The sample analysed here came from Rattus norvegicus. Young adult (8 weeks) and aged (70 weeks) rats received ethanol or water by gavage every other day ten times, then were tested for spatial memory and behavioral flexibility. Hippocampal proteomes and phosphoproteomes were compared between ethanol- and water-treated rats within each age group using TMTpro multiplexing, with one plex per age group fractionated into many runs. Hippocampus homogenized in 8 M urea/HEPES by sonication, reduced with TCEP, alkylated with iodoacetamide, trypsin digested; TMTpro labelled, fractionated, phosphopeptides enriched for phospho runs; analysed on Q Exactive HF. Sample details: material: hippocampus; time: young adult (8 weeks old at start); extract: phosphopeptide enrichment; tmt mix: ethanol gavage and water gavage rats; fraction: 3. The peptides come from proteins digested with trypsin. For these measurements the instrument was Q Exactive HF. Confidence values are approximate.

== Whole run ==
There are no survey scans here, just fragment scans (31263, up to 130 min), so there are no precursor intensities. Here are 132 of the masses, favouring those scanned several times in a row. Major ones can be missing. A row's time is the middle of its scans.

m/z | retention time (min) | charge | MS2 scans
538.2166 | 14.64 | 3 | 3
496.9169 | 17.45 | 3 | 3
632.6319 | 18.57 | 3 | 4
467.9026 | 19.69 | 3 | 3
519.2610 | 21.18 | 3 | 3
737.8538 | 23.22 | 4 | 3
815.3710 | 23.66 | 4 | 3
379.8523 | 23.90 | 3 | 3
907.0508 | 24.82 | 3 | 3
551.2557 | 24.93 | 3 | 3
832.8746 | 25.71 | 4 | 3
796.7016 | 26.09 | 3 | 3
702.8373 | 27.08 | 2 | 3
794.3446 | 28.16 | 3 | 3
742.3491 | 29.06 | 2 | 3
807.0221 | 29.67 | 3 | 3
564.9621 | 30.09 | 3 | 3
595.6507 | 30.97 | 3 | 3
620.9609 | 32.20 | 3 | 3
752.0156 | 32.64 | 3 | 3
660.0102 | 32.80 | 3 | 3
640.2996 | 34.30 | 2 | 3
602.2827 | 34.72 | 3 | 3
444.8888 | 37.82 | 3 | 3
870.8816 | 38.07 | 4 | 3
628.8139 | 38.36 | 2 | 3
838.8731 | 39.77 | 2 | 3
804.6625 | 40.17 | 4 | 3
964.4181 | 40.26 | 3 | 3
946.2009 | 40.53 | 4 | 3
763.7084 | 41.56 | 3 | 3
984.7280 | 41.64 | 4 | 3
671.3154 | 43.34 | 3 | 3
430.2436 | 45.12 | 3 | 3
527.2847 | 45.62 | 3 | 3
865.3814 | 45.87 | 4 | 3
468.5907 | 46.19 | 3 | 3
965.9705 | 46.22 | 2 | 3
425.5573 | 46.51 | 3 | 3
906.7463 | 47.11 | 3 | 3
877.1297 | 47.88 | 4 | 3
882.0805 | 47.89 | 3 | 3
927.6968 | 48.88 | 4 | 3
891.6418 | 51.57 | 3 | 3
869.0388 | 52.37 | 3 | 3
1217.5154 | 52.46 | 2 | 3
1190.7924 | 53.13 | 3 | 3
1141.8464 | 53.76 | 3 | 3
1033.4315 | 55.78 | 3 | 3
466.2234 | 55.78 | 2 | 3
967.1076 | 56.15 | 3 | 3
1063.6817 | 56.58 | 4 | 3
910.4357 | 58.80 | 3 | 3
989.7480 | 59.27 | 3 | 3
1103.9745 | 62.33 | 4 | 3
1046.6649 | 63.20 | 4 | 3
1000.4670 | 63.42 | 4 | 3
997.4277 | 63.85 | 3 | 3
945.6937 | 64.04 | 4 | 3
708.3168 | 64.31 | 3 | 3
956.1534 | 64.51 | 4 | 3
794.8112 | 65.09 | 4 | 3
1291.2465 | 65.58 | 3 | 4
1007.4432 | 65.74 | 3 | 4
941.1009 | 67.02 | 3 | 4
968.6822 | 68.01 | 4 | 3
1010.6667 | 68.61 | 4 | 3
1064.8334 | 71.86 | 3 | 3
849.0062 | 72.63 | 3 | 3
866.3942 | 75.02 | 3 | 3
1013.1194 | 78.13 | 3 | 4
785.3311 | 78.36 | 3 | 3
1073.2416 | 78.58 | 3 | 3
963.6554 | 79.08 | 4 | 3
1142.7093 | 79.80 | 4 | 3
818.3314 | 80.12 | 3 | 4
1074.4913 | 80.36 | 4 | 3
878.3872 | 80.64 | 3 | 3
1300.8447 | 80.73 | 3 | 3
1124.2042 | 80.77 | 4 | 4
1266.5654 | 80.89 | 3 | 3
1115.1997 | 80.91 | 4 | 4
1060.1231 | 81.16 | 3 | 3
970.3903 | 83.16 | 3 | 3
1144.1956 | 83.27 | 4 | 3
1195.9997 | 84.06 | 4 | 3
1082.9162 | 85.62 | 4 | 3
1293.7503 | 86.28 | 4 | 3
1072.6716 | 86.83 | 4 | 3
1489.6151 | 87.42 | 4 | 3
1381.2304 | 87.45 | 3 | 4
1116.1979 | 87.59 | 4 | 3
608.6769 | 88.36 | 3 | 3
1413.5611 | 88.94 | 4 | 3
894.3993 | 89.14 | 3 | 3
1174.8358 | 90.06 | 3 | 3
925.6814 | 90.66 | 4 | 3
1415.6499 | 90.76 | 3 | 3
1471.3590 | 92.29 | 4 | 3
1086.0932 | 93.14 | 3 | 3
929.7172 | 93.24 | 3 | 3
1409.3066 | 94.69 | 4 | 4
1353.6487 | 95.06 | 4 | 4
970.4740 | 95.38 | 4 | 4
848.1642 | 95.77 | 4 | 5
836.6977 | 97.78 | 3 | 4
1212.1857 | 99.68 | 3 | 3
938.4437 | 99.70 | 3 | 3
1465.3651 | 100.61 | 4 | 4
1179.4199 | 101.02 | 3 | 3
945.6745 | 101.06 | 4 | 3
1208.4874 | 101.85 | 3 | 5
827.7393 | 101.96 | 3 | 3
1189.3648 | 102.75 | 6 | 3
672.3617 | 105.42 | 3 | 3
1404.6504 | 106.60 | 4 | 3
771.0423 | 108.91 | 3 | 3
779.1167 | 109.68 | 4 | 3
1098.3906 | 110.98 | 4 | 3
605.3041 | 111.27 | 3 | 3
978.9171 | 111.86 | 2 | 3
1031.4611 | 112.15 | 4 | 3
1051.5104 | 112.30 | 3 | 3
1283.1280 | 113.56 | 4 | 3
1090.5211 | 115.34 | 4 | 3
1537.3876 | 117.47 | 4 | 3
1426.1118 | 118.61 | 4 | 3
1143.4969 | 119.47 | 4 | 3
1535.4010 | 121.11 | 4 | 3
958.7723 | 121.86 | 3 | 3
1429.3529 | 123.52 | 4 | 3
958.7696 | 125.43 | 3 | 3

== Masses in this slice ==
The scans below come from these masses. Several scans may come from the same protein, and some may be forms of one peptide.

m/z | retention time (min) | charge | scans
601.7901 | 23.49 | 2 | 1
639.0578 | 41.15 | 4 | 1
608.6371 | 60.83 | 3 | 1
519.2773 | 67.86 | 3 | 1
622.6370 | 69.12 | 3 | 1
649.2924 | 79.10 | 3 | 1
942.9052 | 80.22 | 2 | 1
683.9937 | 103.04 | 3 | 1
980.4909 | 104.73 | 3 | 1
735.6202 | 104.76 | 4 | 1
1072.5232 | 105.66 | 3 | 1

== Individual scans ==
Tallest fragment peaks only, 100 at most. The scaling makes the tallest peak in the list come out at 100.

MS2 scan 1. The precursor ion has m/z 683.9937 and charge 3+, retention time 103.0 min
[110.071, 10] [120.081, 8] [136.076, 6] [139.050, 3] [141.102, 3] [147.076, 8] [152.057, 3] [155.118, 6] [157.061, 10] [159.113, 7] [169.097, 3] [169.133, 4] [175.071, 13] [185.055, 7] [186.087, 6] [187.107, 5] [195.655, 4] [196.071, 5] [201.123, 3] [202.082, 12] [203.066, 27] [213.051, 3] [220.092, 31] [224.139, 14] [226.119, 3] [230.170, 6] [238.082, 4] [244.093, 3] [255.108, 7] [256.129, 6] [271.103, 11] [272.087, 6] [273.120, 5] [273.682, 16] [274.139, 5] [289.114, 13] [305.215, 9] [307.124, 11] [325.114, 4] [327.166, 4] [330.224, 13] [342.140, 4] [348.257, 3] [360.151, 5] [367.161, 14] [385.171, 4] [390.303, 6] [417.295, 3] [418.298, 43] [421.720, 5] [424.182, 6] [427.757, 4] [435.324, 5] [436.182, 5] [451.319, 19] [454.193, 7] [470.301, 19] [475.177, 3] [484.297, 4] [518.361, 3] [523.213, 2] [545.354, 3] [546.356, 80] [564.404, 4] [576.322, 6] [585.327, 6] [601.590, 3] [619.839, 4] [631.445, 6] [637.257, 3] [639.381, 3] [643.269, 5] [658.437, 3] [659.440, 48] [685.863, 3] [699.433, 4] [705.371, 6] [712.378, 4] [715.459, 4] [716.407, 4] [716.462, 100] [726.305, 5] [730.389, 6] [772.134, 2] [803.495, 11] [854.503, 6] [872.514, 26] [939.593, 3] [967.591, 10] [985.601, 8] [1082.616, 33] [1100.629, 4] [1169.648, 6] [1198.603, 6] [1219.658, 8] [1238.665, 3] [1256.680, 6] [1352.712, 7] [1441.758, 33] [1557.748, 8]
Sequences that fit: {"[TMTpro]-LQLGSS[Phospho]LDSSNASVSSN": "95%"}
Source protein: calcium/calmodulin-dependent protein kinase (Camk1d, A6JLY7)
Peak annotations: internal SS-CO (147.076), internal SS-H2O (157.061), internal SV-CO (159.113), internal SV-H2O (169.097), internal SS (175.071), internal NA (186.087), internal SV (187.107), y2-H2O+ (202.082), y2-NH3+ (203.066), y2+ (220.092), internal SNA-H2O (255.108), internal SVS-H2O (256.129), internal SNA (273.120), internal SVS (274.139), y3-H2O+ (289.114), cleaved tag (305.215), y3+ (307.124), internal SSNA (360.151), a1+ (390.303), b1+ (418.298), a2+ (518.361), b2+ (546.356), a3+ (631.445), b3+ (659.440), b4-NH3+ (699.433), b4+ (716.462), b5+ (803.495), b6-H3PO4+ (872.514), b7-H3PO4+ (985.601), b8-H3PO4+ (1100.629), b8+ (1198.603), b12+ (1557.748)

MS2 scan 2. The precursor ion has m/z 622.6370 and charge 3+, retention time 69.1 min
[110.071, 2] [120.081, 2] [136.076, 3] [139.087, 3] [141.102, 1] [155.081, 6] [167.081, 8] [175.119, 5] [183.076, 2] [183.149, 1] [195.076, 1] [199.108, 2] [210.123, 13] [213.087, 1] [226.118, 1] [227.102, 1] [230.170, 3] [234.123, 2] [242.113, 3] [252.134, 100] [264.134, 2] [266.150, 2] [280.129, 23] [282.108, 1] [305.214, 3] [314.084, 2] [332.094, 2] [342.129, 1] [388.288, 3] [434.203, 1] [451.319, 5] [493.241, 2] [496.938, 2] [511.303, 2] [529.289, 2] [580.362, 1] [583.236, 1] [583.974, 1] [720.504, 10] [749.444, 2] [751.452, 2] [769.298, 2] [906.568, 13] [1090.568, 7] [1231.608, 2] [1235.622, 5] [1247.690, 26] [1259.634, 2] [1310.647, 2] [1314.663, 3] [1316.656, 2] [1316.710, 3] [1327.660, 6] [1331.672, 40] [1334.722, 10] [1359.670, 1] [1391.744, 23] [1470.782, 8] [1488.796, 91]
Sequences that fit: {"[Acetyl]-AS[Phospho]PPGSPEDADK[TMTpro]LR": "99%"}
Source protein: RNA binding protein fox-1 homolog 1 (Rbfox1, A0A8I5ZK82)
Peak annotations: internal PG (155.081), y1+ (175.119), b2-H3PO4+ (183.076), internal PE-CO (199.108), internal PE (227.102), internal PGS (242.113), internal PPG (252.134), b3-H3PO4+ (280.129), cleaved tag (305.214), internal PED (342.129), b5-H3PO4+ (434.203), y11+++ (496.938), y6++ (511.303), y12+++ (529.289), internal PGSPED (583.236), y3+ (720.504), y5+ (906.568), y8+ (1247.690), y9-H2O+ (1316.710), y9+ (1334.722), y10+ (1391.744), y11-H2O+ (1470.782), y11+ (1488.796)

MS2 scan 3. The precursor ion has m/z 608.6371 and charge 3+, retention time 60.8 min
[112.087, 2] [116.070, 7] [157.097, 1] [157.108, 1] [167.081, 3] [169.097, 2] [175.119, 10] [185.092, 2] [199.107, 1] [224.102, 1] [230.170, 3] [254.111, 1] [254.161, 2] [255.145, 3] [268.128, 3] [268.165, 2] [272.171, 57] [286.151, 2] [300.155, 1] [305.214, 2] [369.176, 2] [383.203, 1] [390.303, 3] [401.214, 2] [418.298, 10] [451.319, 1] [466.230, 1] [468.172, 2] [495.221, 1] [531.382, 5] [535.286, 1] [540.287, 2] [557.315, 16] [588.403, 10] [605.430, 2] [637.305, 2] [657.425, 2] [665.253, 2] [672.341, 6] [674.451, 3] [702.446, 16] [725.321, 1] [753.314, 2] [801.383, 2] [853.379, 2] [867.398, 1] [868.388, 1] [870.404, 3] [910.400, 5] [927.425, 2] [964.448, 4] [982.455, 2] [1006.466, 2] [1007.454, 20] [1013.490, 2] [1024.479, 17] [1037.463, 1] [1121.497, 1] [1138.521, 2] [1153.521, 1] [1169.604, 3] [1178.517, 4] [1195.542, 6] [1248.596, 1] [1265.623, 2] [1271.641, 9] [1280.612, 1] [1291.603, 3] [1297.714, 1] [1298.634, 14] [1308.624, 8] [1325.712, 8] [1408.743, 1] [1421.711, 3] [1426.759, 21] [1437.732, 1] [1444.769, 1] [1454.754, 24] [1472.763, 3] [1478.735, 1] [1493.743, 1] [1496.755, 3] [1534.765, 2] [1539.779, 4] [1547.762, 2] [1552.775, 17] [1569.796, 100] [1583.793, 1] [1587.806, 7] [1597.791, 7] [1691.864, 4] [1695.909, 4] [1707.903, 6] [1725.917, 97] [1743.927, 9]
Sequences that fit: {"[TMTpro]-LLGNPGS[Phospho]EDREPR": "99%"}
Source protein: (3R)-3-hydroxyacyl-CoA dehydrogenase (Hsd17b8, Q6MGB5)
Peak annotations: imm. R-NH3 (112.087), y1-H2O+ (157.108), y1+ (175.119), y2-H2O+ (254.161), y2-NH3+ (255.145), y2+ (272.171), cleaved tag (305.214), y3-H2O+ (383.203), a1+ (390.303), y3+ (401.214), b1+ (418.298), b2+ (531.382), y4-NH3+ (540.287), y4+ (557.315), b3+ (588.403), y5+ (672.341), a4+ (674.451), b4+ (702.446), y6+ (801.383), y7-H3PO4+ (870.404), y8-H3PO4+ (927.425), y9-H3PO4+ (1024.479), y10-H3PO4+ (1138.521), b9-H3PO4+ (1169.604), y11-H3PO4+ (1195.542), y12-H3PO4+ (1308.624), b10-H3PO4+ (1325.712), b11-H3PO4+ (1454.754)

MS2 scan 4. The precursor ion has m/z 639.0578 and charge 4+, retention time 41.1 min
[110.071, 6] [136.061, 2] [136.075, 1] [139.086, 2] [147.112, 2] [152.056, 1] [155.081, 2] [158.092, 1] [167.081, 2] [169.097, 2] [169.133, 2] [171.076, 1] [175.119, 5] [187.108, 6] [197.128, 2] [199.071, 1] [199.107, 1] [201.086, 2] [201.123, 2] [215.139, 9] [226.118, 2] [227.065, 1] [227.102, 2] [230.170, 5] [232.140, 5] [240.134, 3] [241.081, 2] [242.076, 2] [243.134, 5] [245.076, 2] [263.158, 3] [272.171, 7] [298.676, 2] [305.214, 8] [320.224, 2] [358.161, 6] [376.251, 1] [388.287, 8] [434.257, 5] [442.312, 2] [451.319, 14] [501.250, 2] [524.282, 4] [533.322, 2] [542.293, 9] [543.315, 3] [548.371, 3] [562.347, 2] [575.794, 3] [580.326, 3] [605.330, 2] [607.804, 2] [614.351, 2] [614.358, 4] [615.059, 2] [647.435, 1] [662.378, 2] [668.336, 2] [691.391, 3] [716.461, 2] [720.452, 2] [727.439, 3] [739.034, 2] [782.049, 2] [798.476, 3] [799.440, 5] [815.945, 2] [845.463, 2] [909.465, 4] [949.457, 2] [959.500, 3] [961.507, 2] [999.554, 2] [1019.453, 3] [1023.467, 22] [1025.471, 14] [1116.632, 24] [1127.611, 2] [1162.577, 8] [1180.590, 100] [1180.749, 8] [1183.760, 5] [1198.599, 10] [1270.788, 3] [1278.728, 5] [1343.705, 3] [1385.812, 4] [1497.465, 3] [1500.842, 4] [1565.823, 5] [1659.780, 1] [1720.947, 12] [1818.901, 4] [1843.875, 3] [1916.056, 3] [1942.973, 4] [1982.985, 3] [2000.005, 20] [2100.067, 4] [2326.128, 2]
Sequences that fit: {"[TMTpro]-YC[Carbamidomethyl]NSSDIM[Oxidation]DLFC[Carbamidomethyl]IATGLPR": "55%"}
Source protein: High affinity cGMP-specific 3',5'-cyclic phosphodiesterase 9A (Pde9a, Q8QZV1), if the peptide is right
Peak annotations: imm. Y (136.075), y1-NH3+ (158.092), y1+ (175.119), y5-H2O++ (263.158), y2+ (272.171), y6-H2O++ (298.676), cleaved tag (305.214), y5+ (543.315), y6+ (614.358), y7+ (727.439)

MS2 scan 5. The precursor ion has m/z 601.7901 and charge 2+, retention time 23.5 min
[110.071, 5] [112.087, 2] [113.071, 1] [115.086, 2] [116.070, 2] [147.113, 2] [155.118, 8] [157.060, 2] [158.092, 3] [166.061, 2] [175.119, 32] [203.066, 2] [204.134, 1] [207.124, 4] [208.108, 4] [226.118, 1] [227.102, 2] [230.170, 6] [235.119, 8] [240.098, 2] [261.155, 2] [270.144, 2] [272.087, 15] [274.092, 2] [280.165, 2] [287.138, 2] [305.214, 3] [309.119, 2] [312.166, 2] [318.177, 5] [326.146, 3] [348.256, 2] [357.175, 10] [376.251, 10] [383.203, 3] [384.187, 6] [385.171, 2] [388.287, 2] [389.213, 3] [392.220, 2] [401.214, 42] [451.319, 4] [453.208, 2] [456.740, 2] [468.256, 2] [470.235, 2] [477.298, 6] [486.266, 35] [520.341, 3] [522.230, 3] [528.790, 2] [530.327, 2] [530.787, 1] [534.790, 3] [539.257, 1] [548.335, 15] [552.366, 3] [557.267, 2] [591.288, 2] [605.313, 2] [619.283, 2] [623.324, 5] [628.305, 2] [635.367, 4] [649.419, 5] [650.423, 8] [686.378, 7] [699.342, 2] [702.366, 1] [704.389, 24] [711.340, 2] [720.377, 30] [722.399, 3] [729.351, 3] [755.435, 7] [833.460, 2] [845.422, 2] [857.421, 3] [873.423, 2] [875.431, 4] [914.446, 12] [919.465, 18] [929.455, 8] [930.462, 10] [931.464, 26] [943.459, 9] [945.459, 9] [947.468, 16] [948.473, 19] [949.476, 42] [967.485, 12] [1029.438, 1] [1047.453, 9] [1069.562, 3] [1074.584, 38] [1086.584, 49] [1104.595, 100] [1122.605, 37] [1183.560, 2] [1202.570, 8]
Sequences that fit: {"[TMTpro]-ATASS[Phospho]PER": "99%"}
Source protein: StAR-related lipid transfer domain containing 7 (Stard7, D3ZXY9)
Peak annotations: imm. R-NH3 (112.087), y1-NH3+ (158.092), y1+ (175.119), y2-NH3+ (287.138), cleaved tag (305.214), a1+ (348.256), b1+ (376.251), y3-H2O+ (383.203), y3-NH3+ (384.187), y3+ (401.214), y4-H3PO4+ (470.235), b2+ (477.298), a3+ (520.341), b3-H2O+ (530.327), b3+ (548.335), y5-H3PO4+ (557.267), y6-H3PO4+ (628.305), b4+ (635.367), b5-H3PO4+ (704.389), y7-H3PO4+ (729.351), p+ (1202.570)

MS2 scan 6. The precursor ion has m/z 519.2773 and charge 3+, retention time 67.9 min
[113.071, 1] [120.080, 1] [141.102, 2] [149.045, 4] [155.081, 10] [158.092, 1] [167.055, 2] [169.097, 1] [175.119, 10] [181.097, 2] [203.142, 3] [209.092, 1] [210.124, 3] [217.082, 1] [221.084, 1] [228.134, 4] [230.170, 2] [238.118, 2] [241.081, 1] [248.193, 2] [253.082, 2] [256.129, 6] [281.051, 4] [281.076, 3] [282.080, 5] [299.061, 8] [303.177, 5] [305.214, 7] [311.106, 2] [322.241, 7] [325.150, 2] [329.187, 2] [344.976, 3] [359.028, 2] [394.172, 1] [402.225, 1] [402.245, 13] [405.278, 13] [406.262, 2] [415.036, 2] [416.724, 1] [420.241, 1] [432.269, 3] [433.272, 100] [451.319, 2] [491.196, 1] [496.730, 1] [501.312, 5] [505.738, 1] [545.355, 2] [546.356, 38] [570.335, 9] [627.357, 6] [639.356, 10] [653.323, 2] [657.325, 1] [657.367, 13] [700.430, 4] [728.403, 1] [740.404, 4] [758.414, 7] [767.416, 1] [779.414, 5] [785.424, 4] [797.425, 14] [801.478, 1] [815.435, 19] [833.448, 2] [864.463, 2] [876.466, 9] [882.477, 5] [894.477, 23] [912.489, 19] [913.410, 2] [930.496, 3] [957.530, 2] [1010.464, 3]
Sequences that fit: {"[TMTpro]-QIPGTSS[Phospho]VVQR": "90%", "[TMTpro]-QIPGTS[Phospho]SVVQR": "10%"}
Source protein: Orexin receptor type 2 (Hcrtr2, P56719)
Peak annotations, taking the likeliest candidate: internal PG (155.081), y1-NH3+ (158.092), y1+ (175.119), internal VQ (228.134), internal PGT-H2O (238.118), internal PGT (256.129), y2+ (303.177), cleaved tag (305.214), y6-H3PO4++ (329.187), y3+ (402.245), a1+ (405.278), b1+ (433.272), y9-H2O++ (496.730), y4+ (501.312), y9++ (505.738), b2+ (546.356), y5-H3PO4+ (570.335), y6-H3PO4+ (657.367), b4+ (700.430), y7-H3PO4+ (758.414), b5+ (801.478), y8-H3PO4+ (815.435), y9-H3PO4+ (912.489), y8+ (913.410), b7-H3PO4+ (957.530), y9+ (1010.464)

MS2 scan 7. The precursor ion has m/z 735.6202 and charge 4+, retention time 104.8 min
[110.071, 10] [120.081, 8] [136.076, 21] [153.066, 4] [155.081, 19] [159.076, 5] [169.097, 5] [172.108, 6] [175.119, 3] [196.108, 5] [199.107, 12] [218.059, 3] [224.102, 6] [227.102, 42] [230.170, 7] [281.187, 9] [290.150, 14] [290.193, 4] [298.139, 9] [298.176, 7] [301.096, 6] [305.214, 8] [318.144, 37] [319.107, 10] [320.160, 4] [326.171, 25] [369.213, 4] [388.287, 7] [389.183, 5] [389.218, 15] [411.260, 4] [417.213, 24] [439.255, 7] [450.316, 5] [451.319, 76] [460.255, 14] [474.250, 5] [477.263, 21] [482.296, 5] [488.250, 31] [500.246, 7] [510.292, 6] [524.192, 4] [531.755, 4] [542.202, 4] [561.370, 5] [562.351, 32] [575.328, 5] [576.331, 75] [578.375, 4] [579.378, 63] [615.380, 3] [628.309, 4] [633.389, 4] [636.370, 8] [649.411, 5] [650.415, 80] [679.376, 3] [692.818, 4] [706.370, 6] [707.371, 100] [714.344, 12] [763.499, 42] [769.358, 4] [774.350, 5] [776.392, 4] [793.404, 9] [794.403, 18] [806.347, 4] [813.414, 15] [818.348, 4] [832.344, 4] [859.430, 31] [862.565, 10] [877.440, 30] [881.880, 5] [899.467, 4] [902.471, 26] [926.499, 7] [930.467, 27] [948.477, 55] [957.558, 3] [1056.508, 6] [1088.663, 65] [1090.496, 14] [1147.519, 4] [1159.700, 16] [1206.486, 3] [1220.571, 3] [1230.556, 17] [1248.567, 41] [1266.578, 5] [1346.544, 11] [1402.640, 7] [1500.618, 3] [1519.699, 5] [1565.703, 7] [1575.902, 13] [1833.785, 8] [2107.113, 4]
Sequences that fit: {"[TMTpro]-GDVMST[Phospho]AC[Carbamidomethyl]GTPGYVAPEVLAQK[TMTpro]": "95%"}
Source protein: calcium/calmodulin-dependent protein kinase (Camk1d, A6JLY7)
Peak annotations: imm. Y (136.076), internal PG (155.081), internal GT (159.076), internal AP (169.097), internal TP (199.107), internal C[Carbamidomethyl]G (218.059), internal PE (227.102), y2++ (290.193), internal APE (298.139), internal C[Carbamidomethyl]GT-H2O (301.096), cleaved tag (305.214), internal PGY (318.144), internal C[Carbamidomethyl]GT (319.107), internal GYV (320.160), internal PEV (326.171), internal PGYV (417.213), internal PEVL (439.255), y1+ (451.319), b2+ (477.263), internal PGYVA (488.250), internal PEVLA (510.292), y2-H2O+ (561.370), y2-NH3+ (562.351), b3+ (576.331), y2+ (579.378), y3-NH3+ (633.389), y3+ (650.415), a4+ (679.376), b4+ (707.371), y4+ (763.499), b5-H2O+ (776.392), b5+ (794.403), y5+ (862.565), b6-H3PO4+ (877.440), b7-H3PO4+ (948.477), y7+ (1088.663), y8+ (1159.700), b8+ (1206.486), b10-H3PO4+ (1266.578), b10-H2O+ (1346.544), b12-H2O+ (1500.618), y12+ (1575.902), b15-H2O+ (1833.785)

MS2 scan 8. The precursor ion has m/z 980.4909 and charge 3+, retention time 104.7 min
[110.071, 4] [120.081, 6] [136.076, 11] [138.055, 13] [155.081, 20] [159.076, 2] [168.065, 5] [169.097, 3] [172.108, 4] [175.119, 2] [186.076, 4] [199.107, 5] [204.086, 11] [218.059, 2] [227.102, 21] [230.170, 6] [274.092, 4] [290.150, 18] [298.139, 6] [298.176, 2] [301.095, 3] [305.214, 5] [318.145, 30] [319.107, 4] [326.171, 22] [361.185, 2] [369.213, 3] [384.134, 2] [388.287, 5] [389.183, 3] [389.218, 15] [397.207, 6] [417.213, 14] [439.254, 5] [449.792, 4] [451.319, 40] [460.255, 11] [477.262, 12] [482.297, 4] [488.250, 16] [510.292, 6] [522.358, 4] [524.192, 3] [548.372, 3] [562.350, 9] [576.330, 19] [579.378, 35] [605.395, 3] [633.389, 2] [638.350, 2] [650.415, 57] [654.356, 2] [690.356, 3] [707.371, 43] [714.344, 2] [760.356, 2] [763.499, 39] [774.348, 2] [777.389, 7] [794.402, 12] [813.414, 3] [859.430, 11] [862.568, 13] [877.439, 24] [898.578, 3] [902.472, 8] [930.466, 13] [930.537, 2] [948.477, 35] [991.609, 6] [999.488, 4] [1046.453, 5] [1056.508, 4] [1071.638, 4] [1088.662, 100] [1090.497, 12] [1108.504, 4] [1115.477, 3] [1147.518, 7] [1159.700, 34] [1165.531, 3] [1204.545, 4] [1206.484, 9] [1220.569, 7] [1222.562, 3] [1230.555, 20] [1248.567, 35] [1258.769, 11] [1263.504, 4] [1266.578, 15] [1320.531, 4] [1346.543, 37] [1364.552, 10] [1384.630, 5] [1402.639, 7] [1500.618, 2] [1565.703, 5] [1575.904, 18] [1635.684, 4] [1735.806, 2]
The same neutral mass as scan 7, in a different charge state and at about the same time. The peaks in common include that scan's y1+, y2+, y3+, y4+, y5+, y7+, y8+ and y12+.
Sequences that fit: {"[TMTpro]-GDVMST[Phospho]AC[Carbamidomethyl]GTPGYVAPEVLAQK[TMTpro]": "98%"}
Source protein: calcium/calmodulin-dependent protein kinase (Camk1d, A6JLY7)
Peak annotations: imm. Y (136.076), internal PG (155.081), internal GT (159.076), internal AP (169.097), internal TP (199.107), internal C[Carbamidomethyl]G (218.059), internal PE (227.102), internal APE (298.139), internal C[Carbamidomethyl]GT-H2O (301.095), cleaved tag (305.214), internal PGY (318.145), internal C[Carbamidomethyl]GT (319.107), internal PEV (326.171), internal VAPE (397.207), internal PGYV (417.213), internal PEVL (439.254), y1+ (451.319), b2+ (477.262), internal PGYVA (488.250), internal PEVLA (510.292), y2-NH3+ (562.350), b3+ (576.330), y2+ (579.378), y3-NH3+ (633.389), internal PEVLAQ (638.350), y3+ (650.415), b4+ (707.371), y4+ (763.499), b5+ (794.402), y5+ (862.568), b6-H3PO4+ (877.439), b7-H3PO4+ (948.477), y6+ (991.609), b7+ (1046.453), y7-NH3+ (1071.638), y7+ (1088.662), b8-H3PO4+ (1108.504), y8+ (1159.700), b9-H3PO4+ (1165.531), b8+ (1206.484), y9+ (1258.769), b9+ (1263.504), b10-H3PO4+ (1266.578), b10-H2O+ (1346.543), b10+ (1364.552), b12-H2O+ (1500.618), y12+ (1575.904)

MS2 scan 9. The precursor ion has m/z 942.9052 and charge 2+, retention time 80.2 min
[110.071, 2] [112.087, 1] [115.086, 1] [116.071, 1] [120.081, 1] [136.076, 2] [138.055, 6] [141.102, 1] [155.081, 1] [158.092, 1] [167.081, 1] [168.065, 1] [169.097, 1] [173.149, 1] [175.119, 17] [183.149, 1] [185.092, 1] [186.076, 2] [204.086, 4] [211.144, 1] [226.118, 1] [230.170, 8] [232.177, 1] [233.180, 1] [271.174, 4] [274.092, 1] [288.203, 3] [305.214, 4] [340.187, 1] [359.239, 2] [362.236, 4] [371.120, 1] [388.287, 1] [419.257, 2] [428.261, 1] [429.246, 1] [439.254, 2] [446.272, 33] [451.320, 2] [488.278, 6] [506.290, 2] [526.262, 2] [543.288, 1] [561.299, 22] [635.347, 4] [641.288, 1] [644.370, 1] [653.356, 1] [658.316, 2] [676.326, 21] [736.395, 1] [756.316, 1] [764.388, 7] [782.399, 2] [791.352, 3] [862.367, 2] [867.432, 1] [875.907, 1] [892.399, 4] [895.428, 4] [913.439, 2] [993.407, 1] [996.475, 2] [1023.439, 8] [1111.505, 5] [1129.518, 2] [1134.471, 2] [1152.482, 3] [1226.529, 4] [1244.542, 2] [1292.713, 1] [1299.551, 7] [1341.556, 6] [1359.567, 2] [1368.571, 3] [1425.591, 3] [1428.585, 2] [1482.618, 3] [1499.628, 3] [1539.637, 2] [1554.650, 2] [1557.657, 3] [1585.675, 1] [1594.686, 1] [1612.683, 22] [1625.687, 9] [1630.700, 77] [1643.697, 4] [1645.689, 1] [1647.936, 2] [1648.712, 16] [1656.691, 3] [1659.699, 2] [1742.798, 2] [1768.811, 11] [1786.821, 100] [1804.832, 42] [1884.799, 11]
Sequences that fit: {"[TMTpro]-GGS[Phospho]FEMTDDDSAIR": "99%"}
Source protein: ATP-dependent RNA helicase DHX30 (Dhx30, Q5BJS0)
Peak annotations: imm. R-NH3 (112.087), imm. F (120.081), y1-NH3+ (158.092), y1+ (175.119), y2-NH3+ (271.174), y2+ (288.203), cleaved tag (305.214), y3+ (359.239), b1+ (362.236), b2+ (419.257), y4-H2O+ (428.261), y4-NH3+ (429.246), y4+ (446.272), b3-H3PO4+ (488.278), y5-H2O+ (543.288), y5+ (561.299), b4-H3PO4+ (635.347), y6-H2O+ (658.316), y6+ (676.326), b5-H3PO4+ (764.388), y7+ (791.352), b5+ (862.367), y8+ (892.399), b6-H3PO4+ (895.428), b6+ (993.407), b7-H3PO4+ (996.475), y9+ (1023.439), b8-H3PO4+ (1111.505), y10-H2O+ (1134.471), y10+ (1152.482), b9-H3PO4+ (1226.529), y11+ (1299.551), b10-H3PO4+ (1341.556), y12-H3PO4+ (1368.571), y13-H3PO4+ (1425.591), b11-H3PO4+ (1428.585), b12-H3PO4+ (1499.628), p+ (1884.799)

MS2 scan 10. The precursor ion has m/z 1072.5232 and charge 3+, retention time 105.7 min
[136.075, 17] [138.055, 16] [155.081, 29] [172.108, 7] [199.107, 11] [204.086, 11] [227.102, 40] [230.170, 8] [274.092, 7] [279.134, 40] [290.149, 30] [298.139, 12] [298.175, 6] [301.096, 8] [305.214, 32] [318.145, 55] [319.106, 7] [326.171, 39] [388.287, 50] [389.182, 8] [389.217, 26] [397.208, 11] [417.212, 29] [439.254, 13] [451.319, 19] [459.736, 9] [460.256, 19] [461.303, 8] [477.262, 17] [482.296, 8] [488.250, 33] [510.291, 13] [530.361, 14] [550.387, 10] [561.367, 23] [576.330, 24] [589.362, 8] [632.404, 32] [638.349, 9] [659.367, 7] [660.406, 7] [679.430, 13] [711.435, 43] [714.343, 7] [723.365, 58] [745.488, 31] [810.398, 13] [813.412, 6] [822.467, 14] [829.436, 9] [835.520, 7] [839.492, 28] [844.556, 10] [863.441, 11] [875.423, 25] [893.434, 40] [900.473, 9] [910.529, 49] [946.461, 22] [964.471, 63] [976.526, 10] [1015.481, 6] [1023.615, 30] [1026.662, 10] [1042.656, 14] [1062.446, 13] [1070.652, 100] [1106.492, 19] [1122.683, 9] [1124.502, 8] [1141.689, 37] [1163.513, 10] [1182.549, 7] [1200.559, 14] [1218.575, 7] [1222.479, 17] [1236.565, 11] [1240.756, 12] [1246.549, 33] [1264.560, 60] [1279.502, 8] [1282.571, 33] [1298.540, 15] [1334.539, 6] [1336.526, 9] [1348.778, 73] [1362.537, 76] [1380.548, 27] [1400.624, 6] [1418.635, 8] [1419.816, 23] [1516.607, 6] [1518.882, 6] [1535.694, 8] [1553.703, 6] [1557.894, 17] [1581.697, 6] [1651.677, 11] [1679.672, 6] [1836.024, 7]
Sequences that fit: {"[TMTpro]-GDVM[Oxidation]ST[Phospho]AC[Carbamidomethyl]GTPGYVAPEVLAQK[TMTpro]PY": "90%", "[TMTpro]-GDVM[Oxidation]S[Phospho]TAC[Carbamidomethyl]GTPGYVAPEVLAQK[TMTpro]PY": "10%"}
Source protein: calcium/calmodulin-dependent protein kinase (Camk1d, A6JLY7)
Peak annotations, taking the likeliest candidate: imm. Y (136.075), y2+ (279.134), internal APE (298.139), internal C[Carbamidomethyl]GT-H2O (301.096), cleaved tag (305.214), internal PGY (318.145), internal C[Carbamidomethyl]GT (319.106), internal PEV (326.171), internal VAPE (397.208), internal PGYV (417.212), internal PEVL (439.254), b2+ (477.262), internal PGYVA (488.250), internal PEVLA (510.291), b3+ (576.330), internal AQK[TMTpro] (632.404), internal PEVLAQ (638.349), b4-CH4SO+ (659.367), y3+ (711.435), b4+ (723.365), internal LAQK[TMTpro] (745.488), b5+ (810.398), y4-NH3+ (822.467), y4+ (839.492), b6-H3PO4+ (893.434), y5+ (910.529), b7-H3PO4+ (964.471), y6+ (1023.615), b7+ (1062.446), y7+ (1122.683), b8-H3PO4+ (1124.502), b8+ (1222.479), b9+ (1279.502), b10-H3PO4+ (1282.571), y9+ (1348.778), b10-H2O+ (1362.537), b10+ (1380.548), y10+ (1419.816), b12-H2O+ (1516.607), y11+ (1518.882), b13-H2O+ (1679.672), y14+ (1836.024)

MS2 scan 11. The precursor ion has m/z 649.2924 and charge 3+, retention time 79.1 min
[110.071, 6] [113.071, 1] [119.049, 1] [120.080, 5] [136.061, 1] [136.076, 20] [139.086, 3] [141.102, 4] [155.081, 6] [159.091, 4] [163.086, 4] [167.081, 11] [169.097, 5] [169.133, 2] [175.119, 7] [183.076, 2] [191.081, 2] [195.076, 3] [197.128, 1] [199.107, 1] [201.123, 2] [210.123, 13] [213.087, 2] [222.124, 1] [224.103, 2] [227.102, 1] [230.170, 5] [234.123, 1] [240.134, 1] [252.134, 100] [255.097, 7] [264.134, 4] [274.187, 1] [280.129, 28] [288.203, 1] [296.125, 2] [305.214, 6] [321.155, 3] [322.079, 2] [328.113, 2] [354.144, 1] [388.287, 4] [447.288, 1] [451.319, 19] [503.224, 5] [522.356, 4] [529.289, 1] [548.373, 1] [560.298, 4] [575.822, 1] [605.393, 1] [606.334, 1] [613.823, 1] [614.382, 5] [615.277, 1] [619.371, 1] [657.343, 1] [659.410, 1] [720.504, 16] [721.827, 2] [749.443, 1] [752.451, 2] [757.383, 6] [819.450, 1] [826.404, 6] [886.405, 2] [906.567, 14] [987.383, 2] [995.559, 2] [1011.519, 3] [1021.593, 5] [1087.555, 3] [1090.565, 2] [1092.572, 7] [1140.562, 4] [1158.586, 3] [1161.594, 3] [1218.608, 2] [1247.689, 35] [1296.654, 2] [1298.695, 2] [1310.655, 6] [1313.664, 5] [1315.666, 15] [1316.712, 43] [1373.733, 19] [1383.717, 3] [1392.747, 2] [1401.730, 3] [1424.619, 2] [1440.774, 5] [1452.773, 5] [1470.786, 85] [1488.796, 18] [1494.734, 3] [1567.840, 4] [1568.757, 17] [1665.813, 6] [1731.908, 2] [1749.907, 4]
Compared with scan 2, this peptide measures about 79.97 Da heavier. The peaks in common include that scan's y1+, y3+, y5+ and y8+. Moved by the same mass: that scan's y11+ to 1568.757.
Sequences that fit: {"[Acetyl]-AS[Phospho]PPGS[Phospho]PEDADK[TMTpro]LR": "99%"}
Source protein: RNA binding protein fox-1 homolog 1 (Rbfox1, A0A8I5ZK82)
Peak annotations: internal PG (155.081), y1+ (175.119), b2-H3PO4+ (183.076), internal PE-CO (199.107), internal PE (227.102), internal PPG (252.134), b3-H3PO4+ (280.129), y2+ (288.203), cleaved tag (305.214), internal PGS[Phospho] (322.079), y7++ (575.822), internal ADK[TMTpro] (619.371), y3+ (720.504), y5+ (906.567), y6+ (1021.593), y8+ (1247.689), y9-H3PO4+ (1316.712), y10-H3PO4+ (1373.733), y11-H3PO4+ (1470.786), y12-H3PO4+ (1567.840), y11+ (1568.757), y12+ (1665.813)

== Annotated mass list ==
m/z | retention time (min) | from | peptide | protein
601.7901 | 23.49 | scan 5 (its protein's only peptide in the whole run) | [TMTpro]-ATASS[Phospho]PER | Stard7 (rests on one peptide)
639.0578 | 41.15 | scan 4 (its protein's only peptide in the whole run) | [TMTpro]-YC[Carbamidomethyl]NSSDIM[Oxidation]DLFC[Carbamidomethyl]IATGLPR (uncertain) | Pde9a, if the peptide is right (rests on one peptide)
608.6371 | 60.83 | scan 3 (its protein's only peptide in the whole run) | [TMTpro]-LLGNPGS[Phospho]EDREPR | Hsd17b8 (rests on one peptide)
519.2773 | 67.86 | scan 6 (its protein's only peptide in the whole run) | [TMTpro]-QIPGTSS[Phospho]VVQR (site uncertain) | Hcrtr2 (rests on one peptide)
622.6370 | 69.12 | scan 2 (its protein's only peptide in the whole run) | [Acetyl]-AS[Phospho]PPGSPEDADK[TMTpro]LR | Rbfox1 (rests on one peptide)
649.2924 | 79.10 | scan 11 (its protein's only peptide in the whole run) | [Acetyl]-AS[Phospho]PPGS[Phospho]PEDADK[TMTpro]LR | Rbfox1 (rests on one peptide)
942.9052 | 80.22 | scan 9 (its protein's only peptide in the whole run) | [TMTpro]-GGS[Phospho]FEMTDDDSAIR | Dhx30 (rests on one peptide)
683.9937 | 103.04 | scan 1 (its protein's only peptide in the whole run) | [TMTpro]-LQLGSS[Phospho]LDSSNASVSSN | Camk1d (rests on one peptide)
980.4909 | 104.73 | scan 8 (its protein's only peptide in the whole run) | [TMTpro]-GDVMST[Phospho]AC[Carbamidomethyl]GTPGYVAPEVLAQK[TMTpro] | Camk1d (rests on one peptide)
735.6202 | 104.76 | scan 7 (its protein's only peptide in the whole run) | [TMTpro]-GDVMST[Phospho]AC[Carbamidomethyl]GTPGYVAPEVLAQK[TMTpro] | Camk1d (rests on one peptide)
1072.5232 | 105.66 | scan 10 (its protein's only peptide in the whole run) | [TMTpro]-GDVM[Oxidation]ST[Phospho]AC[Carbamidomethyl]GTPGYVAPEVLAQK[TMTpro]PY (site uncertain) | Camk1d (rests on one peptide)

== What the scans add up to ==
- Scans 1, 7, 8 and 10: 3 peptides of calcium/calmodulin-dependent protein kinase (Camk1d, A6JLY7). These scans cover residues 175-198 and 322-338 of its 385 residues.